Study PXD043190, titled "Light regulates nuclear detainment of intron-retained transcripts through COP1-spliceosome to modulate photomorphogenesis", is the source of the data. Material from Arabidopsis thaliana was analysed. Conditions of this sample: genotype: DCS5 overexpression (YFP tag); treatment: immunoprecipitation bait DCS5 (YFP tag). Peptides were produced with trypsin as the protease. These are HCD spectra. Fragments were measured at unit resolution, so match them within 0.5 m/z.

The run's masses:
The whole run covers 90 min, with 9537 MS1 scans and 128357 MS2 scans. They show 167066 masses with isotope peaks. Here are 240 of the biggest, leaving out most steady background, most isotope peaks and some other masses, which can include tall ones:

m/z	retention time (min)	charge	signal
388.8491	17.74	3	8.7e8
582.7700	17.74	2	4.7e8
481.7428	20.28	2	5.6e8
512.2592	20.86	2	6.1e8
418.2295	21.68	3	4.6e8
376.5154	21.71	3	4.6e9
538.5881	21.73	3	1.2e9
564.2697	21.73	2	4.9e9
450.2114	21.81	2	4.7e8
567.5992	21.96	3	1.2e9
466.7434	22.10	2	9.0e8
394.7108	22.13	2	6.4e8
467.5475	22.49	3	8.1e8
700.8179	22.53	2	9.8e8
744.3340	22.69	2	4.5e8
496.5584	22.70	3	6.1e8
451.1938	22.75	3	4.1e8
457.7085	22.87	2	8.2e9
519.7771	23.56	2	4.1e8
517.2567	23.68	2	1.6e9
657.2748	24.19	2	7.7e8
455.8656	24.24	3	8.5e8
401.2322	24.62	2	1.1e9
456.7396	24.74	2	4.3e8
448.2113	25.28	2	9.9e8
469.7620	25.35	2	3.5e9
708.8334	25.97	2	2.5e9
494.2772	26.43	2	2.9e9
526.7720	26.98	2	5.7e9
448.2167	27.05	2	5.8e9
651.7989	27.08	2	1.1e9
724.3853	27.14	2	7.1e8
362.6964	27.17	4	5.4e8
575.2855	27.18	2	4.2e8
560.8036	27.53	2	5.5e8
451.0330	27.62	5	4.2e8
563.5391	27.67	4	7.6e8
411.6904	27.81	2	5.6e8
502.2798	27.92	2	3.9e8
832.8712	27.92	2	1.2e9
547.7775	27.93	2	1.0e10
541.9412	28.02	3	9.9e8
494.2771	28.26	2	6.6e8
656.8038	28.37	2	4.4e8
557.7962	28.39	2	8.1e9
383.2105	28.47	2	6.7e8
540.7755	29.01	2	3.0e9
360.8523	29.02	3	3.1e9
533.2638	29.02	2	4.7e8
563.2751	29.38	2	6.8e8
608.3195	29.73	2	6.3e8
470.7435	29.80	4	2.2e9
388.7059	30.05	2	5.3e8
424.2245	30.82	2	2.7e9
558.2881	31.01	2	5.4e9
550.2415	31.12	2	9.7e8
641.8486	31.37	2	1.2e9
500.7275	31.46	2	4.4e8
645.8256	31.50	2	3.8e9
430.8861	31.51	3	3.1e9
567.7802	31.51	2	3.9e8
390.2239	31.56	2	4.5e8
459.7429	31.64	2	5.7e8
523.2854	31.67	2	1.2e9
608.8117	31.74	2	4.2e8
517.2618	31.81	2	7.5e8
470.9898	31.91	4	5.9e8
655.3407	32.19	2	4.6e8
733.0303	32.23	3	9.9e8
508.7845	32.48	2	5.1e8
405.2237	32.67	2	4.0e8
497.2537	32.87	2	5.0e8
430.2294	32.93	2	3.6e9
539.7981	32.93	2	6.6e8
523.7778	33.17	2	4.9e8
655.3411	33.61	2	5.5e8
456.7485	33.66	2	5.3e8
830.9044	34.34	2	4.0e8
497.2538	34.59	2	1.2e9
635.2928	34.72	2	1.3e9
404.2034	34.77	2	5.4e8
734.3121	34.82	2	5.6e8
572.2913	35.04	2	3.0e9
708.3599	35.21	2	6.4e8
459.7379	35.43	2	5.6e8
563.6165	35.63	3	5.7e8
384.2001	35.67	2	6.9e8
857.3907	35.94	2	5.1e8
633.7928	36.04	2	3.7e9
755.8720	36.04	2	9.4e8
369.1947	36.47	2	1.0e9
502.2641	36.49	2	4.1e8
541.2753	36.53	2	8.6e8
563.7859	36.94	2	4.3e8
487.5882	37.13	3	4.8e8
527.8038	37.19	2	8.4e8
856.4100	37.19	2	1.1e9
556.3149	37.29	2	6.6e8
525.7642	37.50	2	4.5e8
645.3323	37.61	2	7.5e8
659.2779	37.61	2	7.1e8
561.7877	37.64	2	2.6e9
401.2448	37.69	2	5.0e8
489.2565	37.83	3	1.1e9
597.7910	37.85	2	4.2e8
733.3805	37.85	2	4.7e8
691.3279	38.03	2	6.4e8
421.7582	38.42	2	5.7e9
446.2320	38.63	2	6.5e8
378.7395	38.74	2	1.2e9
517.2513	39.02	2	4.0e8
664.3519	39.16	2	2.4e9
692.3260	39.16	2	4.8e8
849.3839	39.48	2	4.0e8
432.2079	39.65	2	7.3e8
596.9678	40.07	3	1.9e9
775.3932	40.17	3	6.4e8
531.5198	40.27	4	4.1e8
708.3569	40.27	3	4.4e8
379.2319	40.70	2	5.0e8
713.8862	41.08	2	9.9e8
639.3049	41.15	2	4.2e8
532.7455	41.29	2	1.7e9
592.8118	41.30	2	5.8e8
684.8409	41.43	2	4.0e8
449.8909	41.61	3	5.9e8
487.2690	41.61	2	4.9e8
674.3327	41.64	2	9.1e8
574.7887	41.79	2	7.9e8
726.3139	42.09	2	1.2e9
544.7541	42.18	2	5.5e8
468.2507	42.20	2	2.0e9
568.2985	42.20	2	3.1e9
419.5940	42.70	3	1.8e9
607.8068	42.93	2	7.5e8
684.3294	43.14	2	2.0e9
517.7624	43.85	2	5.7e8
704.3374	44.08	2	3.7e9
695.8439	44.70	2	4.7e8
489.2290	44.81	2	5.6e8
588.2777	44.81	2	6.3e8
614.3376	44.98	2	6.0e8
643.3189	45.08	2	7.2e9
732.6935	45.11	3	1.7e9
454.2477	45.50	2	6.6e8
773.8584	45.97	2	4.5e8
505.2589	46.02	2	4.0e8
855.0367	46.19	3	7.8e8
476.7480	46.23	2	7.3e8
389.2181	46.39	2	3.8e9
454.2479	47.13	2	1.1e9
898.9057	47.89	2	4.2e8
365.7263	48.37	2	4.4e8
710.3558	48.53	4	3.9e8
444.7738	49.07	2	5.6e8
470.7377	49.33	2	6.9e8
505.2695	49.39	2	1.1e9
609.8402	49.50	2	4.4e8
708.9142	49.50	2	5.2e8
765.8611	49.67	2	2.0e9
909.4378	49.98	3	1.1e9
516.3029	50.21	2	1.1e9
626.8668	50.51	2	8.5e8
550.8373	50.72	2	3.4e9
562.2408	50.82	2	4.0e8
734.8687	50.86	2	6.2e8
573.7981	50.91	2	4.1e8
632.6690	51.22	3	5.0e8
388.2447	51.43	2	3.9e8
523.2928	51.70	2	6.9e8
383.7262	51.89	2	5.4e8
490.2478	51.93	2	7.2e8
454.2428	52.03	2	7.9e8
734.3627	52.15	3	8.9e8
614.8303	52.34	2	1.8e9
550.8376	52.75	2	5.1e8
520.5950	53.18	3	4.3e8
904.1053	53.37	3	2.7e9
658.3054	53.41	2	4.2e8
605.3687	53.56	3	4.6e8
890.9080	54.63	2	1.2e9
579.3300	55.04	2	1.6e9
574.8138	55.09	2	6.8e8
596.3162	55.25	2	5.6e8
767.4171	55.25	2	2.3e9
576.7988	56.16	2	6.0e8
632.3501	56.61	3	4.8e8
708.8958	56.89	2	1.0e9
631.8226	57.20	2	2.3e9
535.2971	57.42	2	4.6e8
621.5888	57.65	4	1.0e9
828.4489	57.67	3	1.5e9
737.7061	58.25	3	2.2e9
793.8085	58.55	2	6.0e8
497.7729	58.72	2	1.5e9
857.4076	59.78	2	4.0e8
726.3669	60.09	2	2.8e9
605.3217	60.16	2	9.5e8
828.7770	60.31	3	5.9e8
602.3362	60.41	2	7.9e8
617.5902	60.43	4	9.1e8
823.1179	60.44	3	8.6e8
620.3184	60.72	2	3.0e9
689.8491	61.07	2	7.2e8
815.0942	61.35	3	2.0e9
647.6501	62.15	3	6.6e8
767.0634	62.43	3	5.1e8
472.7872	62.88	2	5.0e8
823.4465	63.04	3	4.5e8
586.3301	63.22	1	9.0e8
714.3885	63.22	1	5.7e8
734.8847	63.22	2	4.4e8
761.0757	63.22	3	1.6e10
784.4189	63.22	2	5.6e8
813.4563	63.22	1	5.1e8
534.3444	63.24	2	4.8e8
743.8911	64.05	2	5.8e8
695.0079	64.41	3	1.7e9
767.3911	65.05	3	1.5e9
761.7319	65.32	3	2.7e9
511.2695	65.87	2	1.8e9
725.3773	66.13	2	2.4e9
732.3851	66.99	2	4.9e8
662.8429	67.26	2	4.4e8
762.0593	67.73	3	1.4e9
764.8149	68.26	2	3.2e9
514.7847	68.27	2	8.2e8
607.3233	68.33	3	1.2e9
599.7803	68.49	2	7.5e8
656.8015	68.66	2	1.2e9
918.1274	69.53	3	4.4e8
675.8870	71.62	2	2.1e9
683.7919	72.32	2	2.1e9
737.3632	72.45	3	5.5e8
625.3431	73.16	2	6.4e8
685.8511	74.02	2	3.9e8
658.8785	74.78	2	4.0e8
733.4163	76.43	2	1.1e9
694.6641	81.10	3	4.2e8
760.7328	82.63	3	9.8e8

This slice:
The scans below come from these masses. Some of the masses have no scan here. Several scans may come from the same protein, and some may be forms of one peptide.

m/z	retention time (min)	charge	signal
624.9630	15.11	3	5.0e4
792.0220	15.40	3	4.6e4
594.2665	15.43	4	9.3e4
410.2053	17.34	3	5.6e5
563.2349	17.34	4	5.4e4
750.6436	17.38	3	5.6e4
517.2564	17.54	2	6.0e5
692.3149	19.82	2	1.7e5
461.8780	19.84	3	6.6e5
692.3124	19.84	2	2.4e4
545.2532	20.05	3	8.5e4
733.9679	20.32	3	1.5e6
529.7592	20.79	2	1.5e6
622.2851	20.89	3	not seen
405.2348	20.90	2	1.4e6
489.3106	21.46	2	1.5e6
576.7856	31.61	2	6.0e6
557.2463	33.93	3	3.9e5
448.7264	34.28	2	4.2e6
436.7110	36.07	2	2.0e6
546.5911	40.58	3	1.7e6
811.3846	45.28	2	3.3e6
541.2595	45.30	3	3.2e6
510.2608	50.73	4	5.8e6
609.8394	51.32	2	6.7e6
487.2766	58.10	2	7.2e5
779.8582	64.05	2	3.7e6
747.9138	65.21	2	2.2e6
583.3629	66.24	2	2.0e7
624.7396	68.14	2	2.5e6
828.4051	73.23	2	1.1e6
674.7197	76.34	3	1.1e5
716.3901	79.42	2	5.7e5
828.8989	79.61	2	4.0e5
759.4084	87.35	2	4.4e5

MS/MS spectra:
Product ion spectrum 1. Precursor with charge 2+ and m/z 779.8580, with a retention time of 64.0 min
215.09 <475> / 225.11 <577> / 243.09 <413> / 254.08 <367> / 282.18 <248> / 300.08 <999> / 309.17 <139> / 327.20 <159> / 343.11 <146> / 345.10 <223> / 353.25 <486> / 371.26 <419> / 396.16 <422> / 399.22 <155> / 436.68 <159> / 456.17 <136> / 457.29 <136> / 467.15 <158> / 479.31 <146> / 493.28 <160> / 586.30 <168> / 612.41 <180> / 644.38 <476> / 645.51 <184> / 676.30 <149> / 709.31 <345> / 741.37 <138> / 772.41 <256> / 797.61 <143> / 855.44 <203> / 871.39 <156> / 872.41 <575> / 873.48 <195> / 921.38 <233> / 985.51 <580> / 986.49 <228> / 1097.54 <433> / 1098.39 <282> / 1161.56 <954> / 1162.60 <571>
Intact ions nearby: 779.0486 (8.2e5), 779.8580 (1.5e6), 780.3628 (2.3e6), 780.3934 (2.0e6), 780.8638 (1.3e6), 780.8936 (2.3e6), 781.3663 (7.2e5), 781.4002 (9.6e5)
Best hit: no reliable match

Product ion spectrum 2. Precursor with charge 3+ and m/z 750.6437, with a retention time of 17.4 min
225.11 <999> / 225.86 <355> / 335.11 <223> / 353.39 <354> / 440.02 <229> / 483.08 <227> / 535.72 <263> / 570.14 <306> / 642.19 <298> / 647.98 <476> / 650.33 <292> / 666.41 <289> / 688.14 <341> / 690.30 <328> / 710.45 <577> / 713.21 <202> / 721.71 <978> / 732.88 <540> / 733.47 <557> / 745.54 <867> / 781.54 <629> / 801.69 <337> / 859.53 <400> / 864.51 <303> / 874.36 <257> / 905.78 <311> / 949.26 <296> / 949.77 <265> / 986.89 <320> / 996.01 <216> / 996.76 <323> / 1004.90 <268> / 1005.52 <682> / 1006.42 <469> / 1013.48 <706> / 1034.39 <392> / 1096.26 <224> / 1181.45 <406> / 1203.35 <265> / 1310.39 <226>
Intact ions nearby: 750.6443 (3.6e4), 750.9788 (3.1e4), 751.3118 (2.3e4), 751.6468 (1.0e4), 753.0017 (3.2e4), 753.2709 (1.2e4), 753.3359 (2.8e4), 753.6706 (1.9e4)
Best hit: SHQSSYGQHGSGSSQSSGYGQH (confidence 90%)
Source protein: Filaggrin-2 (FLG2, Q5D862, Homo sapiens), a common contaminant
Peaks accounted for: 1181.45 y12, 688.14 y14 2+, 905.78 y18 2+, 949.26 y19 2+, 1013.48 y20 2+, 721.71 y21 3+, 225.11 b2, 690.30 b6, 535.72 b10 2+, 801.69 b16 2+, 335.11 b3-H2O, 642.19 b13-H2O 2+ or b13-NH3 2+, 1004.90 y20-NH3 2+ or y20-H2O 2+

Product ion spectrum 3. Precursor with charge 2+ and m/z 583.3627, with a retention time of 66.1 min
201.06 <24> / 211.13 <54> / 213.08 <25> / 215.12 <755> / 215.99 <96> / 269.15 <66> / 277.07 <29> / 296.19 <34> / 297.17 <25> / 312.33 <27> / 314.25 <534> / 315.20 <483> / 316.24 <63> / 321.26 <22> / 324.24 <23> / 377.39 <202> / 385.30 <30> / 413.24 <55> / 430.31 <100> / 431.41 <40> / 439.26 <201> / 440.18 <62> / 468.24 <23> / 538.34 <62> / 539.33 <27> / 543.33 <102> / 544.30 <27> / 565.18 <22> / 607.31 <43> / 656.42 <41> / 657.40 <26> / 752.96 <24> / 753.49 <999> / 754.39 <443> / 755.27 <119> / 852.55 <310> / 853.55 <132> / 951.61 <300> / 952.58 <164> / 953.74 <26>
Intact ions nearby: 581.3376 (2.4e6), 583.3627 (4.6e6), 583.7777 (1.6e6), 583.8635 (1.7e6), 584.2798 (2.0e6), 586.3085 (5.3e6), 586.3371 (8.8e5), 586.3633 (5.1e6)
Best hit: TLVVPILDPAK (confidence 99%)
Source protein: Synaptotagmin-1 (SYT1, Q9SKR2)
Peaks accounted for: 430.31 y4, 543.33 y5, 656.42 y6, 753.49 y7, 377.39 y7 2+, 852.55 y8, 951.61 y9, 215.12 b2, 314.25 b3, 201.06 y2-NH3, 296.19 b3-H2O, 385.30 a4, 431.41 y4 13C, 544.30 y5 13C, 754.39 y7 13C, 853.55 y8 13C, 952.58 y9 13C

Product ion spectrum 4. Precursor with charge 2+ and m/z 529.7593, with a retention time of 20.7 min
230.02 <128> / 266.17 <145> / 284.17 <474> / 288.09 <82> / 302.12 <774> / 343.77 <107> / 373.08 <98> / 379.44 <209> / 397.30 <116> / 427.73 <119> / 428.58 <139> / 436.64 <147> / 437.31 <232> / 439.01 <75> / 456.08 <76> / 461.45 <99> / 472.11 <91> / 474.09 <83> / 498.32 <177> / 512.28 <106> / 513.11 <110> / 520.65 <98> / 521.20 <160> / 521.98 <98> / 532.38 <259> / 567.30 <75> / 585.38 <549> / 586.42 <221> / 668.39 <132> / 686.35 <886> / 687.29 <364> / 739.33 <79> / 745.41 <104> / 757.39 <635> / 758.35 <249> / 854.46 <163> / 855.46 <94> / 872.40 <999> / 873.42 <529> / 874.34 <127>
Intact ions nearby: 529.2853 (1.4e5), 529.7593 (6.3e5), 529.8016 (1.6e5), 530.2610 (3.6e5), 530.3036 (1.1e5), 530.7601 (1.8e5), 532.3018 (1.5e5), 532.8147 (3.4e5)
Best hit: DADATSTLHK (confidence 99%)
Source protein: Alanine--tRNA ligase (ALATS, P36428)
Peaks accounted for: 284.17 y2, 397.30 y3, 498.32 y4, 585.38 y5, 686.35 y6, 343.77 y6 2+, 757.39 y7, 379.44 y7 2+, 872.40 y8, 436.64 y8 2+, 302.12 b3, 373.08 b4, 474.09 b5, 266.17 y2-H2O, 567.30 y5-H2O, 668.39 y6-H2O, 739.33 y7-H2O, 854.46 y8-H2O, 456.08 b5-H2O, 520.65 precursor-H2O 2+, 586.42 y5 13C, 687.29 y6 13C, 758.35 y7 13C, 873.42 y8 13C

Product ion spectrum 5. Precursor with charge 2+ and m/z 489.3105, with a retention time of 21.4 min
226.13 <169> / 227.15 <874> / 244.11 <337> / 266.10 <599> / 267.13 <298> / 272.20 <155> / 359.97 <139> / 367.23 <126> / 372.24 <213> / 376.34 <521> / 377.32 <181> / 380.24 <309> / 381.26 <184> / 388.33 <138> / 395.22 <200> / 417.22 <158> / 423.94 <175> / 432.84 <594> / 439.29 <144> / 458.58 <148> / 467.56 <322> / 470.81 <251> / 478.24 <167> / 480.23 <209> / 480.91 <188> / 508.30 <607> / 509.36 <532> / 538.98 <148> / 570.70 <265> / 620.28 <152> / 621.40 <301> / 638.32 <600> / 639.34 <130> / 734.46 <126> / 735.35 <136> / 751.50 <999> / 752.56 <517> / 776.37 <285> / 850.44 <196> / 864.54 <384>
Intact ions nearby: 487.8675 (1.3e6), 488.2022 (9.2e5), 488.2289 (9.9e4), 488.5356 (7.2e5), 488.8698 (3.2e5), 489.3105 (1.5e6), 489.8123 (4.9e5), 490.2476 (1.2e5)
Best hit: ILIEHKPK (confidence 99%)
Source protein: Vacuolar protein-sorting-associated protein 11 homolog (VPS11, Q9SJ40)
Peaks accounted for: 244.11 y2, 372.24 y3, 638.32 y5, 751.50 y6, 376.34 y6 2+, 864.54 y7, 432.84 y7 2+, 227.15 b2, 734.46 b6, 226.13 y2-H2O, 480.23 precursor-H2O 2+, 639.34 y5 13C, 752.56 y6 13C

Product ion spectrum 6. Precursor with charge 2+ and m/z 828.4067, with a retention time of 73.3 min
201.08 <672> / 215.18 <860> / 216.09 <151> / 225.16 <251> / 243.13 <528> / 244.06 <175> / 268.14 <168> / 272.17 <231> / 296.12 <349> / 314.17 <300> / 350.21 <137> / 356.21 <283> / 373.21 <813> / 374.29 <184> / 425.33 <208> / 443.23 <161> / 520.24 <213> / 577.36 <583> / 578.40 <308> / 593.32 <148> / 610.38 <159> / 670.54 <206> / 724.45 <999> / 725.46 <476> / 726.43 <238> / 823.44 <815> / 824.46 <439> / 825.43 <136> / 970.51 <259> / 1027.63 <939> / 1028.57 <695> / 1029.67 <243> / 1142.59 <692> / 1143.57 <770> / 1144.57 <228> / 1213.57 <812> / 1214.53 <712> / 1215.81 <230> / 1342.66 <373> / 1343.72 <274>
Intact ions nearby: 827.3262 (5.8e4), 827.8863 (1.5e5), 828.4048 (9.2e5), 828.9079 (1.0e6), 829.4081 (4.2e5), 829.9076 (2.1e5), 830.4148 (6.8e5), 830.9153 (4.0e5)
Best hit: ELAEADGFVFGFPTR (confidence 99%)
Source protein: NAD(P)H dehydrogenase (quinone) FQR1 (FQR1, Q9LSQ5)
Peaks accounted for: 373.21 y3, 520.24 y4, 577.36 y5, 724.45 y6, 823.44 y7, 970.51 y8, 1027.63 y9, 1142.59 y10, 1213.57 y11, 1342.66 y12, 243.13 b2, 314.17 b3, 443.23 b4, 356.21 y3-NH3, 225.16 b2-H2O, 296.12 b3-H2O, 425.33 b4-H2O, 215.18 a2, 374.29 y3 13C, 725.46 y6 13C, 824.46 y7 13C, 1028.57 y9 13C, 1214.53 y11 13C, 1343.72 y12 13C

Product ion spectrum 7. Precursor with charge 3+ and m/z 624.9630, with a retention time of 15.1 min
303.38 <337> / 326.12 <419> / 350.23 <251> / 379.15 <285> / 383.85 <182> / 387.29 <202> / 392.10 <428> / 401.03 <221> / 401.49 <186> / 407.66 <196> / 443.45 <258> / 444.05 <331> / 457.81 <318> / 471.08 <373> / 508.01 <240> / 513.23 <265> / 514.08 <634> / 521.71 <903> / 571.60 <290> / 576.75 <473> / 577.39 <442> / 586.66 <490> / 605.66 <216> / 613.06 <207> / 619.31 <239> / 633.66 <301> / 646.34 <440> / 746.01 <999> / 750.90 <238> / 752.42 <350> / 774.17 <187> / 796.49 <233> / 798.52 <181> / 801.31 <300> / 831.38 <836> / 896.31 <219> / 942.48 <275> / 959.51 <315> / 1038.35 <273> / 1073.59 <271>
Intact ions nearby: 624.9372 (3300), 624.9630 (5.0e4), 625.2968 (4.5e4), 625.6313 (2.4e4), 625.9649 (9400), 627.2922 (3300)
Best hit: GSHTHSGHIQGQAGSQQR (confidence 99%)
Source protein: Filaggrin-2 (FLG2, Q5D862, Homo sapiens), a common contaminant
Peaks accounted for: 303.38 y2, 646.34 y6, 831.38 y8, 959.51 y9, 633.66 y12 2+, 746.01 y14 2+, 796.49 y15 2+, 801.31 b8, 401.49 b8 2+, 457.81 b9 2+, 521.71 b10 2+, 942.48 y9-NH3, 513.23 b10-NH3 2+ or b10-H2O 2+, 619.31 precursor-H2O 3+

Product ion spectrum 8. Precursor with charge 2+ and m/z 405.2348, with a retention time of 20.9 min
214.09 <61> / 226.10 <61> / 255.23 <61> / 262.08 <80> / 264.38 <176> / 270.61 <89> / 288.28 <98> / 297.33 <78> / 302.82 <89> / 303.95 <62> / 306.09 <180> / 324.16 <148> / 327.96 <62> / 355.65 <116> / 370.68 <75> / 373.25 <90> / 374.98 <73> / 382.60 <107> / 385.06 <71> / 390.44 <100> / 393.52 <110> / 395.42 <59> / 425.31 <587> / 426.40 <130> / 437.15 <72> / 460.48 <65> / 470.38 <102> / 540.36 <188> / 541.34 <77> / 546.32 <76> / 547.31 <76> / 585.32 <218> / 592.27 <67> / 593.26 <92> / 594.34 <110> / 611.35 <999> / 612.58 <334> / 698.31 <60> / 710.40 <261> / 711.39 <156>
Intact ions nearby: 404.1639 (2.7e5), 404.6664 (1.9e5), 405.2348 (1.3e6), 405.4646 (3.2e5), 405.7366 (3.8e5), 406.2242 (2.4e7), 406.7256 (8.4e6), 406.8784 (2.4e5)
Best hit: VVADHIR (confidence 80%)
Source protein: Alanine--tRNA ligase (ALATS, P36428), if the peptide is right
Peaks accounted for: 288.28 y2, 425.31 y3, 540.36 y4, 270.61 y4 2+, 611.35 y5, 710.40 y6, 594.34 y5-NH3, 426.40 y3 13C, 541.34 y4 13C, 711.39 y6 13C

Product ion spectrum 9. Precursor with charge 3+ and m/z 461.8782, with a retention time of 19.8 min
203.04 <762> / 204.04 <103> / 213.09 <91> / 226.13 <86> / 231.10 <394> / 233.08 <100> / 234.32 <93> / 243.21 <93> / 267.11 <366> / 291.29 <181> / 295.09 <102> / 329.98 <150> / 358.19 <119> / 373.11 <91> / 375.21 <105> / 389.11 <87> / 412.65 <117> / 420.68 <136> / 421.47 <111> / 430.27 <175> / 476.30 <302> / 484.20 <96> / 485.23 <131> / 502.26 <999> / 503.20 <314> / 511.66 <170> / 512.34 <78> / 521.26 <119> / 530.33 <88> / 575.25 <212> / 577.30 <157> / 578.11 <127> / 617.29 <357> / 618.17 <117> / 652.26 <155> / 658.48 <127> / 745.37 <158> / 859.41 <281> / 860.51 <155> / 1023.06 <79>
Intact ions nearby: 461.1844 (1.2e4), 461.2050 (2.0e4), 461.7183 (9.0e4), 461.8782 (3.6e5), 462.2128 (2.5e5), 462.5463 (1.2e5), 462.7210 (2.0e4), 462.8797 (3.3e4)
Best hit: TEMYNKDPNGSK (confidence 99%)
Source protein: Protein CANDIDATE G-PROTEIN COUPLED RECEPTOR 7 (CAND7, F4JY11)
Peaks accounted for: 291.29 y3, 502.26 y5, 617.29 y6, 745.37 y7, 373.11 y7 2+, 859.41 y8, 430.27 y8 2+, 511.66 y9 2+, 577.30 y10 2+, 231.10 b2, 484.20 y5-H2O, 485.23 y5-NH3, 213.09 b2-H2O, 375.21 b6-H2O 2+, 203.04 a2, 503.20 y5 13C, 618.17 y6 13C, 860.51 y8 13C

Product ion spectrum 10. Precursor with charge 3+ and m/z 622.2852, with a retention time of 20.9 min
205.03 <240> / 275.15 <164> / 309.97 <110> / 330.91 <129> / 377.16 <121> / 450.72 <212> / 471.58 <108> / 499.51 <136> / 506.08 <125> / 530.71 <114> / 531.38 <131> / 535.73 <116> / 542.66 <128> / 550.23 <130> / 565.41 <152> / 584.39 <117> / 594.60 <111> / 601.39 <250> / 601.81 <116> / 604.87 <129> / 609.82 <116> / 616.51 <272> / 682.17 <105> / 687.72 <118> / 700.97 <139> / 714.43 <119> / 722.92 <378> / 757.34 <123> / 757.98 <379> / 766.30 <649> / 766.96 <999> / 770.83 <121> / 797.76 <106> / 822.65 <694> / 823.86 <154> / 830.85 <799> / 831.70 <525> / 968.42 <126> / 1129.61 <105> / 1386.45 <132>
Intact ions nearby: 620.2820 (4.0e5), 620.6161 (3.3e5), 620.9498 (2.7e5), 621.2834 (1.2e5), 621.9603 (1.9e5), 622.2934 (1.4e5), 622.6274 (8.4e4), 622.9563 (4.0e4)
Best hit: GFESNEREQEQQQQK (confidence 90%)
Source protein: BRI1 kinase inhibitor 1 (BKI1, Q9FMZ0)
Peaks accounted for: 275.15 y2, 531.38 y4, 601.39 y9 2+, 722.92 y11 2+, 766.30 y12 2+, 830.85 y13 2+, 205.03 b2, 757.34 y12-H2O 2+, 530.71 b9-NH3 2+ or b9-H2O 2+, 616.51 precursor-H2O 3+

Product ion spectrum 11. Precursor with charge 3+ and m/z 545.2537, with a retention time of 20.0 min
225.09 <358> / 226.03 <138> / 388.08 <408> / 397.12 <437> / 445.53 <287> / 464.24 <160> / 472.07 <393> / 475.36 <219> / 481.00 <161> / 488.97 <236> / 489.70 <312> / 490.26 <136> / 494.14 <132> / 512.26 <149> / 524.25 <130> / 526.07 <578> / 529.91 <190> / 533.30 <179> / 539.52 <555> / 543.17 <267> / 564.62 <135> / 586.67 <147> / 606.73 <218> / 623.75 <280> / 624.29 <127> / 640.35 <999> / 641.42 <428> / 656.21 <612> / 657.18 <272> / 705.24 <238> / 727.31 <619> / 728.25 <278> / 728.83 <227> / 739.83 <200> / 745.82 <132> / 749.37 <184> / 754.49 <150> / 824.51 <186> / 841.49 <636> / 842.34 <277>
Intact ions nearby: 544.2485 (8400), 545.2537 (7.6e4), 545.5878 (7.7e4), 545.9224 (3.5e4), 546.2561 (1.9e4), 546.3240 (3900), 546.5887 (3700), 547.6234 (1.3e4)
Best hit: HSYGPNHNSPAPAER (confidence 99%)
Source protein: Probable carboxylesterase 16 (CXE16, Q8LED9)
Peaks accounted for: 472.07 y4, 543.17 y5, 640.35 y6, 727.31 y7, 841.49 y8, 489.70 y9 2+, 623.75 y12 2+, 705.24 y13 2+, 225.09 b2, 388.08 b3, 656.21 b6, 397.12 b7 2+, 524.25 b5-H2O, 539.52 precursor-H2O 3+, 641.42 y6 13C, 657.18 b6 13C, 728.25 y7 13C, 842.34 y8 13C

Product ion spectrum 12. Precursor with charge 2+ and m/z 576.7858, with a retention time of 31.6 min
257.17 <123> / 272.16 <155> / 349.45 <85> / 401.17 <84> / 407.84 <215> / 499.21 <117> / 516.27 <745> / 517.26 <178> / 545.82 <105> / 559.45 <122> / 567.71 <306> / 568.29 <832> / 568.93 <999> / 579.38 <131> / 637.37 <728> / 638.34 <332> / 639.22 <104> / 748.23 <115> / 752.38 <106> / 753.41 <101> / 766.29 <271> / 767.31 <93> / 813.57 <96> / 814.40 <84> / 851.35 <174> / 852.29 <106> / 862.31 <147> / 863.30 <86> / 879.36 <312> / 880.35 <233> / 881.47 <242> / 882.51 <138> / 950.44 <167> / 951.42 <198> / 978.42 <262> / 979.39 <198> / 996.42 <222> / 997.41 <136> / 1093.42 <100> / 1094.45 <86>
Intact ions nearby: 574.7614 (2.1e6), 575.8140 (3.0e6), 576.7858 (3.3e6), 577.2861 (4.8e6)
Best hit: RDEDYSLVR (confidence 99%)
Source protein: Bifunctional adenosine 5'-phosphosulfate phosphorylase/adenylylsulfatase HINT4 (HINT4, Q84VV6)
Peaks accounted for: 637.37 y5, 752.38 y6, 881.47 y7, 996.42 y8, 272.16 b2, 401.17 b3, 516.27 b4, 766.29 b6, 879.36 b7, 978.42 b8, 257.17 y2-NH3, 499.21 b4-NH3, 748.23 b6-H2O, 862.31 b7-NH3, 851.35 a7, 950.44 a8, 567.71 precursor-H2O 2+, 517.26 b4 13C, 638.34 y5 13C, 767.31 b6 13C, 863.30 b7-NH3 13C, 882.51 y7 13C, 979.39 b8 13C, 997.41 y8 13C

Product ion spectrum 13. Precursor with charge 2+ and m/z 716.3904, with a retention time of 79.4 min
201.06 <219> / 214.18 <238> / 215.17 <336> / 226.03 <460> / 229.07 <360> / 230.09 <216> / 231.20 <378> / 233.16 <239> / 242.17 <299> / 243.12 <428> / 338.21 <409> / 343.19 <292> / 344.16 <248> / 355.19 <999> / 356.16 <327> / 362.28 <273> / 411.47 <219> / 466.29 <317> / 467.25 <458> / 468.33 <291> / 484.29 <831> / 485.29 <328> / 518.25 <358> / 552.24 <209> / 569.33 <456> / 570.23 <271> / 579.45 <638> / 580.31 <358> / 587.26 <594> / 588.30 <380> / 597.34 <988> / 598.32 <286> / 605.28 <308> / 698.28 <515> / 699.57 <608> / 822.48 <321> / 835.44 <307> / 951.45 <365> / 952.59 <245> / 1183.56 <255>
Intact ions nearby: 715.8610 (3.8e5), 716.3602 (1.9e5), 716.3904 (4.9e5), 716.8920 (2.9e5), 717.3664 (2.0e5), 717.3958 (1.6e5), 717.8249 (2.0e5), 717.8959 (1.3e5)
Best hit: QLLEIPQEYSVL (confidence 99%)
Source protein: Phosphoserine aminotransferase 1, chloroplastic (PSAT1, Q96255)
Peaks accounted for: 231.20 y2, 835.44 y7, 242.17 b2, 355.19 b3, 484.29 b4, 597.34 b5, 822.48 b7, 951.45 b8, 338.21 b3-NH3, 466.29 b4-H2O, 467.25 b4-NH3, 579.45 b5-H2O, 1183.56 b10-H2O, 214.18 a2, 569.33 a5, 356.16 b3 13C, 485.29 b4 13C, 598.32 b5 13C, 952.59 b8 13C

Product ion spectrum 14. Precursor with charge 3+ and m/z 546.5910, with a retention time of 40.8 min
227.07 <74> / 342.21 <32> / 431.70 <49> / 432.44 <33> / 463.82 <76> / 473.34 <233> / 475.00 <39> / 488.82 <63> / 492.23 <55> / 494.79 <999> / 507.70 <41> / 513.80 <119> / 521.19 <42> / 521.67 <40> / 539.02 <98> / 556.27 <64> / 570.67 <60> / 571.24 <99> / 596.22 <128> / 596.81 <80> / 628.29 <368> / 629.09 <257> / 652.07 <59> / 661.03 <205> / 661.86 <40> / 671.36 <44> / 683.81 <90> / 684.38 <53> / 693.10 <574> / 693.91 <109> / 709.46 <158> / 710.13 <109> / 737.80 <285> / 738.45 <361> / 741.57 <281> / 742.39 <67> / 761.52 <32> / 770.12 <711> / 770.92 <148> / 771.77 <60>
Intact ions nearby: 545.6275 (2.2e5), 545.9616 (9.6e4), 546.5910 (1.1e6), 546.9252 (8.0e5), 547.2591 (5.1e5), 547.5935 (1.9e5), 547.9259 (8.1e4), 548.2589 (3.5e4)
Best hit: VGPEDVDRVDM[+15.9949]AYR (confidence 99%)
Source protein: Alanine--tRNA ligase (ALATS, P36428)
Peaks accounted for: 556.27 y4, 770.12 y6, 463.82 y7 2+, 521.19 y8 2+, 571.24 y9 2+, 628.29 y10 2+, 693.10 y11 2+, 741.57 y12 2+, 494.79 y12 3+, 539.02 y4-NH3, 683.81 y11-H2O 2+

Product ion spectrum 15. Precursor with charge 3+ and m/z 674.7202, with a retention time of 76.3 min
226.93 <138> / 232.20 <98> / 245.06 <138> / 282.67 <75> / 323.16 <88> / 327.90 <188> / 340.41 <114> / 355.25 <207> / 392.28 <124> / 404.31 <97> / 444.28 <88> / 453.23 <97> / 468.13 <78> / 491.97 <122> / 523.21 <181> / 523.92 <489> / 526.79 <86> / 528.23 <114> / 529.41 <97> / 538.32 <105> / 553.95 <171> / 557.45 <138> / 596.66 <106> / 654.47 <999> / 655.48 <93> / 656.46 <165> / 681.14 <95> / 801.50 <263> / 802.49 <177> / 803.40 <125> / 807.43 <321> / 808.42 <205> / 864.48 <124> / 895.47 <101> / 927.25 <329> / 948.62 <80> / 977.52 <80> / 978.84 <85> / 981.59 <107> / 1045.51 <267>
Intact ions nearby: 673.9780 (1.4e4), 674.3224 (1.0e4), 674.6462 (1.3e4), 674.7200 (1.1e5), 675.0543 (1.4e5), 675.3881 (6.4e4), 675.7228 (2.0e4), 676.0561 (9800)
Best hit: GLPEKPLELPM[+15.9949]FPLVLGR (confidence 90%)
Source protein: Probable cinnamyl alcohol dehydrogenase 9 (CAD9, P42734)
Peaks accounted for: 232.20 y2, 444.28 y4, 557.45 y5, 654.47 y6, 327.90 y6 2+, 801.50 y7, 948.62 y8, 1045.51 y9, 523.21 y9 2+, 864.48 b8, 977.52 b9, 655.48 y6 13C, 802.49 y7 13C

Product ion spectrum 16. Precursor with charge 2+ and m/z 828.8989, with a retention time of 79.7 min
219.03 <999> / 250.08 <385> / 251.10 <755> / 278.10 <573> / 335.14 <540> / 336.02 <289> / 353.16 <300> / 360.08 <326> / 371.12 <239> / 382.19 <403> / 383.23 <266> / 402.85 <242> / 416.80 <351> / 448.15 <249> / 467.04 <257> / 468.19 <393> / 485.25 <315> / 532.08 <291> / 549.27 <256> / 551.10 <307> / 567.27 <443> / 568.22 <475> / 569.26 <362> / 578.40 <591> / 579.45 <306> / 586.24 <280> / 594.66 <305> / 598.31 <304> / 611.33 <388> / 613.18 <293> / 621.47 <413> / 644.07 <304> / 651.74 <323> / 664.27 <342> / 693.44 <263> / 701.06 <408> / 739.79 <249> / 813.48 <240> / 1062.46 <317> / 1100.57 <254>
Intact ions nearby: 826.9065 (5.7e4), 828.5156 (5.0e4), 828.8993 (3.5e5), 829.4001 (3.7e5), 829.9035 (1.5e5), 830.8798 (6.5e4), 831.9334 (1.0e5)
Best hit: NYGLFNPDGTPVYSL (confidence 99%)
Source protein: Glucan endo-1,3-beta-glucosidase 10 (At5g42100, Q9FHX5)
Peaks accounted for: 219.03 y2, 382.19 y3, 578.40 y5, 1062.46 y10, 278.10 b2, 335.14 b3, 448.15 b4, 250.08 a2, 567.27 a5

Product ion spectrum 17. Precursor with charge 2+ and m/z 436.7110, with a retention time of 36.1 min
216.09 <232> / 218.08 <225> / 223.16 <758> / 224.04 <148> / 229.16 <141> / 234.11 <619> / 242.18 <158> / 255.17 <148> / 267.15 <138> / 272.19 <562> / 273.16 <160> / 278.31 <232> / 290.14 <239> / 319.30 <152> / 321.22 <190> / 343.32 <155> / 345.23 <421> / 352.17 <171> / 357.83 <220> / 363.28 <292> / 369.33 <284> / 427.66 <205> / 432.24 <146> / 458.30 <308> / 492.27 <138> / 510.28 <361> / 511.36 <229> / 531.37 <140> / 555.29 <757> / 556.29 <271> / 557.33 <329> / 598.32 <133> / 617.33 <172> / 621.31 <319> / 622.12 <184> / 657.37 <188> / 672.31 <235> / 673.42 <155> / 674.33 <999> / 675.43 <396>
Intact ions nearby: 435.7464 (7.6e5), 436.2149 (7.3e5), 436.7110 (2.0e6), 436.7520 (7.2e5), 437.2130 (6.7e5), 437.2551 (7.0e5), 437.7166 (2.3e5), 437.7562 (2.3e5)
Best hit: QSFFESK (confidence 90%)
Source protein: hypothetical protein (AXX17_At1g48980, A0A178W6Q7)
Peaks accounted for: 234.11 y2, 510.28 y4, 657.37 y5, 216.09 b2, 345.23 b3-H2O, 621.31 b5-H2O, 363.28 y3 or b3, 492.27 b4-H2O or y4-H2O, 427.66 precursor-H2O 2+

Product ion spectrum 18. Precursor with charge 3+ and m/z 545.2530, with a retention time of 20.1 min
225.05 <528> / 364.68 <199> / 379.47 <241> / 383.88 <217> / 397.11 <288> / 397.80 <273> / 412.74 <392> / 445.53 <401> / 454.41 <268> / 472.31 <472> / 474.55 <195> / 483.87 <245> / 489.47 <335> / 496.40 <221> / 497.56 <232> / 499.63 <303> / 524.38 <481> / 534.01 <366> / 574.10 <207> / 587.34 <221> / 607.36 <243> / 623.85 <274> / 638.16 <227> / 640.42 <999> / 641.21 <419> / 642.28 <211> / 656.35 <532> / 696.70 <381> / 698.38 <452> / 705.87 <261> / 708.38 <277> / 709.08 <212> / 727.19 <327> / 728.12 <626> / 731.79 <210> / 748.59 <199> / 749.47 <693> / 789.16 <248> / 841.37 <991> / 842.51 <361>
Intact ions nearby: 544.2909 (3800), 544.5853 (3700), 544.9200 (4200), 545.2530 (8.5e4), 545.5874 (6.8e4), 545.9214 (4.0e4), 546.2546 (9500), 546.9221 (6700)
Same precursor as scan 11 and at about the same time. Recurring here: scan 11's b2, b6, b7 2+, y4, y6, y7, y8 and y12 2+.
Best hit: HSYGPNHNSPAPAER (confidence 99%)
Source protein: Probable carboxylesterase 16 (CXE16, Q8LED9)
Peaks accounted for: 472.31 y4, 640.42 y6, 727.19 y7, 841.37 y8, 623.85 y12 2+, 499.63 y14 3+, 225.05 b2, 656.35 b6, 397.11 b7 2+, 454.41 b8 2+, 497.56 b9 2+, 364.68 y7 2+ or b10 3+, 842.51 y8 13C

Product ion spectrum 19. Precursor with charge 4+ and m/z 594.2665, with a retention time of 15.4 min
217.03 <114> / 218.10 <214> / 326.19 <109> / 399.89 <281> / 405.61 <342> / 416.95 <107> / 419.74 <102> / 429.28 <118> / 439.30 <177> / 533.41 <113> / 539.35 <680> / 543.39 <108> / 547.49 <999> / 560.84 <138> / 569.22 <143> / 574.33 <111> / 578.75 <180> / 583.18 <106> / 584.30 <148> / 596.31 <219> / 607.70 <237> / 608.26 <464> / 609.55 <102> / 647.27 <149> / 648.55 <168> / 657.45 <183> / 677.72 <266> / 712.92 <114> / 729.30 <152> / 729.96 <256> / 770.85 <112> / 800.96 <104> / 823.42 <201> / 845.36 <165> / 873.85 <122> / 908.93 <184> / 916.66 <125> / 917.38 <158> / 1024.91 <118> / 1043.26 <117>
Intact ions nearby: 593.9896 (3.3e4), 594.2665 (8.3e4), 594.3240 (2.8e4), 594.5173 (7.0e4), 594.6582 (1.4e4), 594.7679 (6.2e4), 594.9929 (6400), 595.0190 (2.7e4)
Best hit: TSHSESTDSEVHSGGSHRPHSR (confidence 90%)
Source protein: Filaggrin-2 (FLG2, Q5D862, Homo sapiens), a common contaminant
Peaks accounted for: 539.35 y10 2+, 608.26 y11 2+, 405.61 y11 3+, 657.45 y12 2+, 873.85 y16 2+, 917.38 y17 2+, 1024.91 y19 2+, 326.19 b3, 845.36 b8

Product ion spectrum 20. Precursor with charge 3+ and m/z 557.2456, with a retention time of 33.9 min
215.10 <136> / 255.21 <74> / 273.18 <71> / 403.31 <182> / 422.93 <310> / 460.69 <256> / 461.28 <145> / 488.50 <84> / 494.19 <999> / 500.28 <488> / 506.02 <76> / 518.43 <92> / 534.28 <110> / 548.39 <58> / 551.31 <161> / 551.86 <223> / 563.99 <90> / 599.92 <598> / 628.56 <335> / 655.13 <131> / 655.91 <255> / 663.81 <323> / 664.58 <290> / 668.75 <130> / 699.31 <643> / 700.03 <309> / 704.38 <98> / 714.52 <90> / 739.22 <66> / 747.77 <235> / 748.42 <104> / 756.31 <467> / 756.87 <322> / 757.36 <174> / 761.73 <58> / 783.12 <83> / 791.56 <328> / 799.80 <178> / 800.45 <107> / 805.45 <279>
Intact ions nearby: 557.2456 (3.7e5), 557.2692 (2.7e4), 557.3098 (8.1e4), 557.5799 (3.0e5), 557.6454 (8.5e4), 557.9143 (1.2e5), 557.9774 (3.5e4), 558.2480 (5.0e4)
Best hit: ASNAQYDDRDMLDR (confidence 99%)
Source protein: Gamma-tubulin complex component 3 (GCP3, Q9FG37)
Peaks accounted for: 403.31 y3, 534.28 y4, 805.45 y6, 460.69 y7 2+, 518.43 y8 2+, 599.92 y9 2+, 663.81 y10 2+, 699.31 y11 2+, 756.31 y12 2+, 799.80 y13 2+, 748.42 b13 2+, 255.21 b3-H2O, 739.22 b13-H2O 2+, 551.31 precursor-H2O 3+

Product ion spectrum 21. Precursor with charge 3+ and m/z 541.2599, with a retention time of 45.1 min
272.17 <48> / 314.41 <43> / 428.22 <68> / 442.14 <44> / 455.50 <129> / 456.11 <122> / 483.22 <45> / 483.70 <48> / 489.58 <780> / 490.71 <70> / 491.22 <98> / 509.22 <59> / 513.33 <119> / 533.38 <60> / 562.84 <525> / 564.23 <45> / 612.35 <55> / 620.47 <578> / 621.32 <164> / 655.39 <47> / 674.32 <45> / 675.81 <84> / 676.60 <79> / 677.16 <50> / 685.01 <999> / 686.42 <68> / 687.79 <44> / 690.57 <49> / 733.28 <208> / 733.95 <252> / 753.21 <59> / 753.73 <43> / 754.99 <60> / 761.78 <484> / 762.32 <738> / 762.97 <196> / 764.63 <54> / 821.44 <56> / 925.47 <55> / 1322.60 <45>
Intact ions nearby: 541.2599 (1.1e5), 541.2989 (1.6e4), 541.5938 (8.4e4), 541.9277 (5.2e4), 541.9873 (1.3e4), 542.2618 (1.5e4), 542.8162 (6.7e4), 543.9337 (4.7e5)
Relative to scan 14, the neutral mass is about 15.99 Da lighter. Moved by the same mass, divided by the ion's charge: that scan's y7 2+ to 455.50, y8 2+ to 513.33, y9 2+ to 562.84, y10 2+ to 620.47, y11 2+ to 685.01.
Best hit: VGPEDVDRVDMAYR (confidence 99%)
Source protein: Alanine--tRNA ligase (ALATS, P36428)
Peaks accounted for: 655.39 y5, 455.50 y7 2+, 513.33 y8 2+, 562.84 y9 2+, 620.47 y10 2+, 685.01 y11 2+, 733.28 y12 2+, 489.58 y12 3+, 762.32 y13 2+, 675.81 y11-H2O 2+

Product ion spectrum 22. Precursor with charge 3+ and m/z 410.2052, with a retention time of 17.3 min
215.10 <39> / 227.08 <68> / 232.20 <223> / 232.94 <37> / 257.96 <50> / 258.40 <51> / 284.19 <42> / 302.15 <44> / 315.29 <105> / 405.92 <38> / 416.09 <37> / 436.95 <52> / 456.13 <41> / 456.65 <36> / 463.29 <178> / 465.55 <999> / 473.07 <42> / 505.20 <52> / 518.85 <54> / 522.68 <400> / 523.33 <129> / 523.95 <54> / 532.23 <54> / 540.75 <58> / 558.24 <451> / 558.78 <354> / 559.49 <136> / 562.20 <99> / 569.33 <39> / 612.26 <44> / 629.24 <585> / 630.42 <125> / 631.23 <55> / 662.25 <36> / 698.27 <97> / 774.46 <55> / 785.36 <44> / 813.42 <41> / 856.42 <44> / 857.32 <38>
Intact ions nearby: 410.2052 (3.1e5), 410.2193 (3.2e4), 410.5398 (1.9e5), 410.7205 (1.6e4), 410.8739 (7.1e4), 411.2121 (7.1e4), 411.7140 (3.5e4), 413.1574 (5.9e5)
Best hit: IADGSRPGNEGR (confidence 99%)
Source protein: Alanine--tRNA ligase (ALATS, P36428)
Peaks accounted for: 232.20 y2, 532.23 y5, 629.24 y6, 315.29 y6 2+, 785.36 y7, 436.95 y8 2+, 465.55 y9 2+, 522.68 y10 2+, 558.24 y11 2+, 215.10 y2-NH3, 630.42 y6 13C

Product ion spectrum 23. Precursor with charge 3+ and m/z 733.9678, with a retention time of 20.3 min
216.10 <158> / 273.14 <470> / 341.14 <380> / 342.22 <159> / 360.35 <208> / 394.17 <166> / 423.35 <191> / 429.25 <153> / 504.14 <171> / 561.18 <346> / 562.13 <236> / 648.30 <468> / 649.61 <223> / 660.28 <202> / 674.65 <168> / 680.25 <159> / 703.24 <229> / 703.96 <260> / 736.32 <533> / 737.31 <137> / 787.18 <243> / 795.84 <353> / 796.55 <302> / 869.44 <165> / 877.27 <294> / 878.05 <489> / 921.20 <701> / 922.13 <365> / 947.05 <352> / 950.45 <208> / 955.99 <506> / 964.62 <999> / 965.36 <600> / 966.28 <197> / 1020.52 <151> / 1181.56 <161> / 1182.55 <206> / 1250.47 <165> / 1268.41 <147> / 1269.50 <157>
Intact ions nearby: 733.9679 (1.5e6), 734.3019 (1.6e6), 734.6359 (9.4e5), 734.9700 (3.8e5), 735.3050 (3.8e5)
Best hit: SGQSSYGQHSSGSSQSSGYGQH (confidence 99%)
Source protein: Filaggrin-2 (FLG2, Q5D862, Homo sapiens), a common contaminant
Peaks accounted for: 341.14 y3, 504.14 y4, 561.18 y5, 648.30 y6, 950.45 y9, 1181.56 y12, 1268.41 y13, 703.24 y14 2+, 795.84 y16 2+, 877.27 y17 2+, 921.20 y18 2+, 964.62 y19 2+, 273.14 b3, 1250.47 b13, 429.25 b5-H2O, 660.28 b14-H2O 2+

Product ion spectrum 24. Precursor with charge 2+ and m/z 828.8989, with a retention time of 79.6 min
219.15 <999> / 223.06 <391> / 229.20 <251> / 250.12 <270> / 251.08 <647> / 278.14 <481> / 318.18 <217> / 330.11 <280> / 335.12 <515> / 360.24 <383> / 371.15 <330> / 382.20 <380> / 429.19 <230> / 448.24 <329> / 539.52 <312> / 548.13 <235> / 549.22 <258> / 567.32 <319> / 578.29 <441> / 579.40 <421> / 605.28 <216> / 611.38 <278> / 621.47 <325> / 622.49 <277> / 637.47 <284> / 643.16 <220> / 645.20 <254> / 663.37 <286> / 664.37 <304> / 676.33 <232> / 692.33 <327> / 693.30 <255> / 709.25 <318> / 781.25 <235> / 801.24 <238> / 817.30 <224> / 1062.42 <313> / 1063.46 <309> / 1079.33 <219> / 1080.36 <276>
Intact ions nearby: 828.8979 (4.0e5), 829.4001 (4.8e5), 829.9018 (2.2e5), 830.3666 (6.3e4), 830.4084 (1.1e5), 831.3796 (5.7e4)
Same precursor as scan 16 and at about the same time. Recurring here: that scan's b2, b3, b4, y2, y3, y5 and y10.
Best hit: NYGLFNPDGTPVYSL (confidence 99%)
Source protein: Glucan endo-1,3-beta-glucosidase 10 (At5g42100, Q9FHX5)
Peaks accounted for: 219.15 y2, 382.20 y3, 578.29 y5, 1062.42 y10, 278.14 b2, 335.12 b3, 448.24 b4, 709.25 b6, 1079.33 b10, 318.18 b3-NH3, 692.33 b6-NH3, 250.12 a2, 567.32 a5

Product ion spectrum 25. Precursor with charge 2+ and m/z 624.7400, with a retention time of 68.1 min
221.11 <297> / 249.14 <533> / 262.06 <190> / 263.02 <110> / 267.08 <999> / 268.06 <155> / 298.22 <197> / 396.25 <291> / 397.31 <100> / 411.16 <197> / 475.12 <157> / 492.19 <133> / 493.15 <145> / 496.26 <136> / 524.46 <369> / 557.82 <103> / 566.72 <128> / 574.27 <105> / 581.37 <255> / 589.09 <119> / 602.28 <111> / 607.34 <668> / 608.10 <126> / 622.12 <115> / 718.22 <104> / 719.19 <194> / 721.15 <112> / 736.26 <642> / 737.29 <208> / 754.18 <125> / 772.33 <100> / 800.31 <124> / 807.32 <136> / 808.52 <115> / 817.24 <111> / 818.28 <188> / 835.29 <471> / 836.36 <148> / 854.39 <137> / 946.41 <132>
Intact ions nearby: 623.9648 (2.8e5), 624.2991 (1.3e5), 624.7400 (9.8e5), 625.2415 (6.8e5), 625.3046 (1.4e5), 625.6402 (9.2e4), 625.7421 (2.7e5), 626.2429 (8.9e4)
Best hit: NM[+15.9949]DDDEVFTF (confidence 99%)
Source protein: Pyridoxal 5'-phosphate synthase subunit PDX1.3 (PDX13, Q8L940) (or a close relative)
Peaks accounted for: 267.08 y2, 262.06 b2, 492.19 b4, 607.34 b5, 736.26 b6, 835.29 b7, 249.14 y2-H2O, 396.25 y3-H2O, 854.39 y7-H2O, 475.12 b4-NH3, 589.09 b5-H2O, 718.22 b6-H2O, 719.19 b6-NH3, 817.24 b7-H2O, 818.28 b7-NH3, 807.32 a7, 397.31 y3-H2O 13C, 737.29 b6 13C, 836.36 b7 13C

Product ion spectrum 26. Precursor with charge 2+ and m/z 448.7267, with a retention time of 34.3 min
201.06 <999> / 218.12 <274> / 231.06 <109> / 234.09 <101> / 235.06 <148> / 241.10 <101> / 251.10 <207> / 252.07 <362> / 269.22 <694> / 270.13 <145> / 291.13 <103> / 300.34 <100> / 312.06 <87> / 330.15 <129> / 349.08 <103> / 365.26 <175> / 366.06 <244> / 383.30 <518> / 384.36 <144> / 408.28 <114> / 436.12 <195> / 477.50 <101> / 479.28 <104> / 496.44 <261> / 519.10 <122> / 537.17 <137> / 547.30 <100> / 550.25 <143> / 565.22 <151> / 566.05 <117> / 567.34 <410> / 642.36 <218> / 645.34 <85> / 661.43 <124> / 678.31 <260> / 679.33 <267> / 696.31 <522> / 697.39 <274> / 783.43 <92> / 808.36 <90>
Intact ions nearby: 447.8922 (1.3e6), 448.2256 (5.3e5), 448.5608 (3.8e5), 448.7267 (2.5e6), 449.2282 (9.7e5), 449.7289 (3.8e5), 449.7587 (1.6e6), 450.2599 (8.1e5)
Best hit: AEEAINHL (confidence 99%)
Source protein: Probable cinnamyl alcohol dehydrogenase 9 (CAD9, P42734)
Peaks accounted for: 269.22 y2, 383.30 y3, 496.44 y4, 567.34 y5, 696.31 y6, 201.06 b2, 330.15 b3, 251.10 y2-H2O, 365.26 y3-H2O, 479.28 y4-NH3, 679.33 y6-NH3, 808.36 y7-NH3, 312.06 b3-H2O, 384.36 y3 13C, 697.39 y6 13C

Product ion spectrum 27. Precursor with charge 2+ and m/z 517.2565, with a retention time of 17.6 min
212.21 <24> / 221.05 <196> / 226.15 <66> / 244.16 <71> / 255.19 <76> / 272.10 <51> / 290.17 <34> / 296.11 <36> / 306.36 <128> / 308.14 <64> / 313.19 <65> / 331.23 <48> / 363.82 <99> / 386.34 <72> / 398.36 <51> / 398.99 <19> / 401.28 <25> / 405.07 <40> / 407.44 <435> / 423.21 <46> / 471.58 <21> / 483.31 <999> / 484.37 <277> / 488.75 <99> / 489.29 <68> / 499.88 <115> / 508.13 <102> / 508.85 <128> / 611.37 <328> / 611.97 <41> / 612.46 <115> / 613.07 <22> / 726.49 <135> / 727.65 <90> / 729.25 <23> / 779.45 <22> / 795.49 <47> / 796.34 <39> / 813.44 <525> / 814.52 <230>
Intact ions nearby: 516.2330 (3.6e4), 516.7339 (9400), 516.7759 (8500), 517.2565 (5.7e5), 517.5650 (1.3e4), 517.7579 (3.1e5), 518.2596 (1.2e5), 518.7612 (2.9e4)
Best hit: GYSDKPNPR (confidence 99%)
Source protein: hypothetical protein (AT9943_LOCUS19608, A0A7G2F8W7)
Peaks accounted for: 272.10 y2, 386.34 y3, 483.31 y4, 611.37 y5, 306.36 y5 2+, 726.49 y6, 363.82 y6 2+, 813.44 y7, 407.44 y7 2+, 488.75 y8 2+, 221.05 b2, 308.14 b3, 423.21 b4, 255.19 y2-NH3, 795.49 y7-H2O, 290.17 b3-H2O, 405.07 b4-H2O, 508.13 precursor-H2O 2+, 484.37 y4 13C, 814.52 y7 13C

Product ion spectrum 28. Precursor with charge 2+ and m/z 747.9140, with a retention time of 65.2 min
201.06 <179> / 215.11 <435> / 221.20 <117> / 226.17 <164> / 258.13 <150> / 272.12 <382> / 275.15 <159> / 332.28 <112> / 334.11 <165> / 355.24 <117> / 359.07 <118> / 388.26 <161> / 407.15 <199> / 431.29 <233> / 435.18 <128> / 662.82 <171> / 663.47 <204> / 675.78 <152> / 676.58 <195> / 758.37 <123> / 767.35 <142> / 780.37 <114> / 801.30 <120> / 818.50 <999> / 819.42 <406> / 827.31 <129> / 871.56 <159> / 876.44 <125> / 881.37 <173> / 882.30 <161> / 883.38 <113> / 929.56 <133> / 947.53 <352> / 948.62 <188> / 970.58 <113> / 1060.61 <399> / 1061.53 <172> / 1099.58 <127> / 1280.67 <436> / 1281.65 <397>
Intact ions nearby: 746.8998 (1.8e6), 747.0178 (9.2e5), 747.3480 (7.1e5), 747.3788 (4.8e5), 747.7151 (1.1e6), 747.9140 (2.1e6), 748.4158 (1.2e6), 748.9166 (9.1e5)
Best hit: TIGYLEPSFVIQK (confidence 99%)
Source protein: Vacuolar protein-sorting-associated protein 11 homolog (VPS11, Q9SJ40)
Peaks accounted for: 275.15 y2, 388.26 y3, 818.50 y7, 947.53 y8, 1060.61 y9, 1280.67 y11, 215.11 b2, 272.12 b3, 435.18 b4, 258.13 y2-NH3, 929.56 y8-H2O, 407.15 a4, 819.42 y7 13C, 948.62 y8 13C, 1061.53 y9 13C, 1281.65 y11 13C

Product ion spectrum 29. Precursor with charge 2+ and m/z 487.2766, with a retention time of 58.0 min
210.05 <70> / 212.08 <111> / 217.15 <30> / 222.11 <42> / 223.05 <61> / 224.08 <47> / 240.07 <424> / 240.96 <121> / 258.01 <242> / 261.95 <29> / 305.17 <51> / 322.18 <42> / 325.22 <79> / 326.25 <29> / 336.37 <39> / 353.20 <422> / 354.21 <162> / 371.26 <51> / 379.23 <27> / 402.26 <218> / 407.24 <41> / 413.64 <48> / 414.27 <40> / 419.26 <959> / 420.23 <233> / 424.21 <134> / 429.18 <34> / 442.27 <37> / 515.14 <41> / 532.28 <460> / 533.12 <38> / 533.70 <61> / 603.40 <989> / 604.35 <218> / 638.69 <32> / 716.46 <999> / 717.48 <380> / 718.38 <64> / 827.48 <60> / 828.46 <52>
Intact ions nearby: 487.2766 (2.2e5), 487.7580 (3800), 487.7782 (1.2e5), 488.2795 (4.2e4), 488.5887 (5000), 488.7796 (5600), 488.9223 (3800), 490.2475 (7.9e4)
Best hit: EQLALPFR (confidence 99%)
Source protein: hypothetical protein (AT9943_LOCUS93, A0A7G2DPA7)
Peaks accounted for: 322.18 y2, 419.26 y3, 532.28 y4, 603.40 y5, 716.46 y6, 258.01 b2, 371.26 b3, 442.27 b4, 305.17 y2-NH3, 402.26 y3-NH3, 827.48 y7-NH3, 240.07 b2-H2O, 353.20 b3-H2O, 424.21 b4-H2O, 420.23 y3 13C, 533.12 y4 13C, 604.35 y5 13C, 717.48 y6 13C

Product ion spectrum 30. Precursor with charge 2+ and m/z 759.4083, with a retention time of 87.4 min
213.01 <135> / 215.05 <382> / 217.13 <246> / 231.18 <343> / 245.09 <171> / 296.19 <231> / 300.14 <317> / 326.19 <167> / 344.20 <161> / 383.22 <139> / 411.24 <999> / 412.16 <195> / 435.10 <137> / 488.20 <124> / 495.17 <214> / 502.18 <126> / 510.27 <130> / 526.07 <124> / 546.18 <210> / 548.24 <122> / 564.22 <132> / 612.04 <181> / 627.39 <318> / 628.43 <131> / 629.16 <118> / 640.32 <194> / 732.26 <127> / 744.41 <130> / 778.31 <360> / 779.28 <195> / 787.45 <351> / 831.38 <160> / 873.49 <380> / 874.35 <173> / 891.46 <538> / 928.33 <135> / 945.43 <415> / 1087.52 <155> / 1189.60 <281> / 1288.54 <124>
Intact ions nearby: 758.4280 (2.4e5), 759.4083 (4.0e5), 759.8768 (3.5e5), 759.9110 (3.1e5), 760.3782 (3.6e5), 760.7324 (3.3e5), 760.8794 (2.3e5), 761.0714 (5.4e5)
Best hit: ETLGYVDIPVVDVV (confidence 99%)
Source protein: Synaptotagmin-1 (SYT1, Q9SKR2)
Peaks accounted for: 217.13 y2, 627.39 y6, 231.18 b2, 344.20 b3, 564.22 b5, 778.31 b7, 891.46 b8, 1087.52 b10, 213.01 b2-H2O, 326.19 b3-H2O, 383.22 b4-H2O, 546.18 b5-H2O, 873.49 b8-H2O, 628.43 y6 13C, 779.28 b7 13C, 874.35 b8-H2O 13C

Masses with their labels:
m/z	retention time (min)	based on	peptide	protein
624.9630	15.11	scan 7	GSHTHSGHIQGQAGSQQR	FLG2 of Homo sapiens, a contaminant
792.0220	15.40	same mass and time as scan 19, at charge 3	TSHSESTDSEVHSGGSHRPHSR	FLG2 of Homo sapiens, a contaminant
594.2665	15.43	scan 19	TSHSESTDSEVHSGGSHRPHSR	FLG2 of Homo sapiens, a contaminant
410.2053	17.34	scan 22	IADGSRPGNEGR	ALATS
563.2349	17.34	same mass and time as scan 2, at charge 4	SHQSSYGQHGSGSSQSSGYGQH	FLG2 of Homo sapiens, a contaminant
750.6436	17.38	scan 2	SHQSSYGQHGSGSSQSSGYGQH	FLG2 of Homo sapiens, a contaminant
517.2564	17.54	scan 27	GYSDKPNPR	hypothetical protein (A0A7G2F8W7)
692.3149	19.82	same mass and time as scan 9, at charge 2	TEMYNKDPNGSK	CAND7
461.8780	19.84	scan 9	TEMYNKDPNGSK	CAND7
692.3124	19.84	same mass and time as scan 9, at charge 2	TEMYNKDPNGSK	CAND7
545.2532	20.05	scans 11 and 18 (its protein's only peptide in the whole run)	HSYGPNHNSPAPAER	CXE16 (rests on one peptide)
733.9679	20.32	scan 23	SGQSSYGQHSSGSSQSSGYGQH	FLG2 of Homo sapiens, a contaminant
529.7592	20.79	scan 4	DADATSTLHK	ALATS
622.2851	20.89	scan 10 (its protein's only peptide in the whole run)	GFESNEREQEQQQQK	BKI1 (rests on one peptide)
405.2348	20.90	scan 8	VVADHIR (uncertain)	ALATS, if the peptide is right
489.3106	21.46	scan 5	ILIEHKPK	VPS11
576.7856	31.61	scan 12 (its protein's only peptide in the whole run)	RDEDYSLVR	HINT4 (rests on one peptide)
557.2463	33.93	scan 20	ASNAQYDDRDMLDR	GCP3
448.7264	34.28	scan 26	AEEAINHL	CAD9
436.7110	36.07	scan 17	QSFFESK	hypothetical protein (A0A178W6Q7)
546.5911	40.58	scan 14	VGPEDVDRVDM[+15.9949]AYR	ALATS
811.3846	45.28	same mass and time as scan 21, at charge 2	VGPEDVDRVDMAYR	ALATS
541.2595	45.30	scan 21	VGPEDVDRVDMAYR	ALATS
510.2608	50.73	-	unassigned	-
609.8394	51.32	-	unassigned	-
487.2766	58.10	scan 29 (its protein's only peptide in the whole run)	EQLALPFR	hypothetical protein (A0A7G2DPA7) (rests on one peptide)
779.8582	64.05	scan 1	unassigned	-
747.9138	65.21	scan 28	TIGYLEPSFVIQK	VPS11
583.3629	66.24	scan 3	TLVVPILDPAK	SYT1
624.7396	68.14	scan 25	NM[+15.9949]DDDEVFTF	PDX13 (or a close relative)
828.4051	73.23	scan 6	ELAEADGFVFGFPTR	FQR1
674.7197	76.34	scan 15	GLPEKPLELPM[+15.9949]FPLVLGR	CAD9
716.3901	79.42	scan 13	QLLEIPQEYSVL	PSAT1
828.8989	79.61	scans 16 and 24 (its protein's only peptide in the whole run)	NYGLFNPDGTPVYSL	At5g42100 (rests on one peptide)
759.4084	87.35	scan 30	ETLGYVDIPVVDVV	SYT1

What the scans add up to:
- Scans 2, 7, 19 and 23: 4 peptides of Filaggrin-2 (FLG2, Q5D862, Homo sapiens), a common contaminant. These scans cover residues 613-634, 840-861, 1574-1595 and 2267-2284 of its 2391 residues.
- Scans 3 and 30: 2 peptides of Synaptotagmin-1 (SYT1, Q9SKR2). These scans cover residues 243-253 and 499-512 of its 541 residues.
- Scans 4, 14, 21 and 22: 3 peptides of Alanine--tRNA ligase (ALATS, P36428). These scans cover residues 336-349, 362-373 and 519-528 of its 1003 residues. Scan 8 may belong here too.
- Scans 5 and 28: 2 peptides of Vacuolar protein-sorting-associated protein 11 homolog (VPS11, Q9SJ40). These scans cover residues 388-400 and 526-533 of its 932 residues.
- Scans 15 and 26: 2 peptides of Probable cinnamyl alcohol dehydrogenase 9 (CAD9, P42734). These scans cover residues 220-227 and 278-295 of its 360 residues.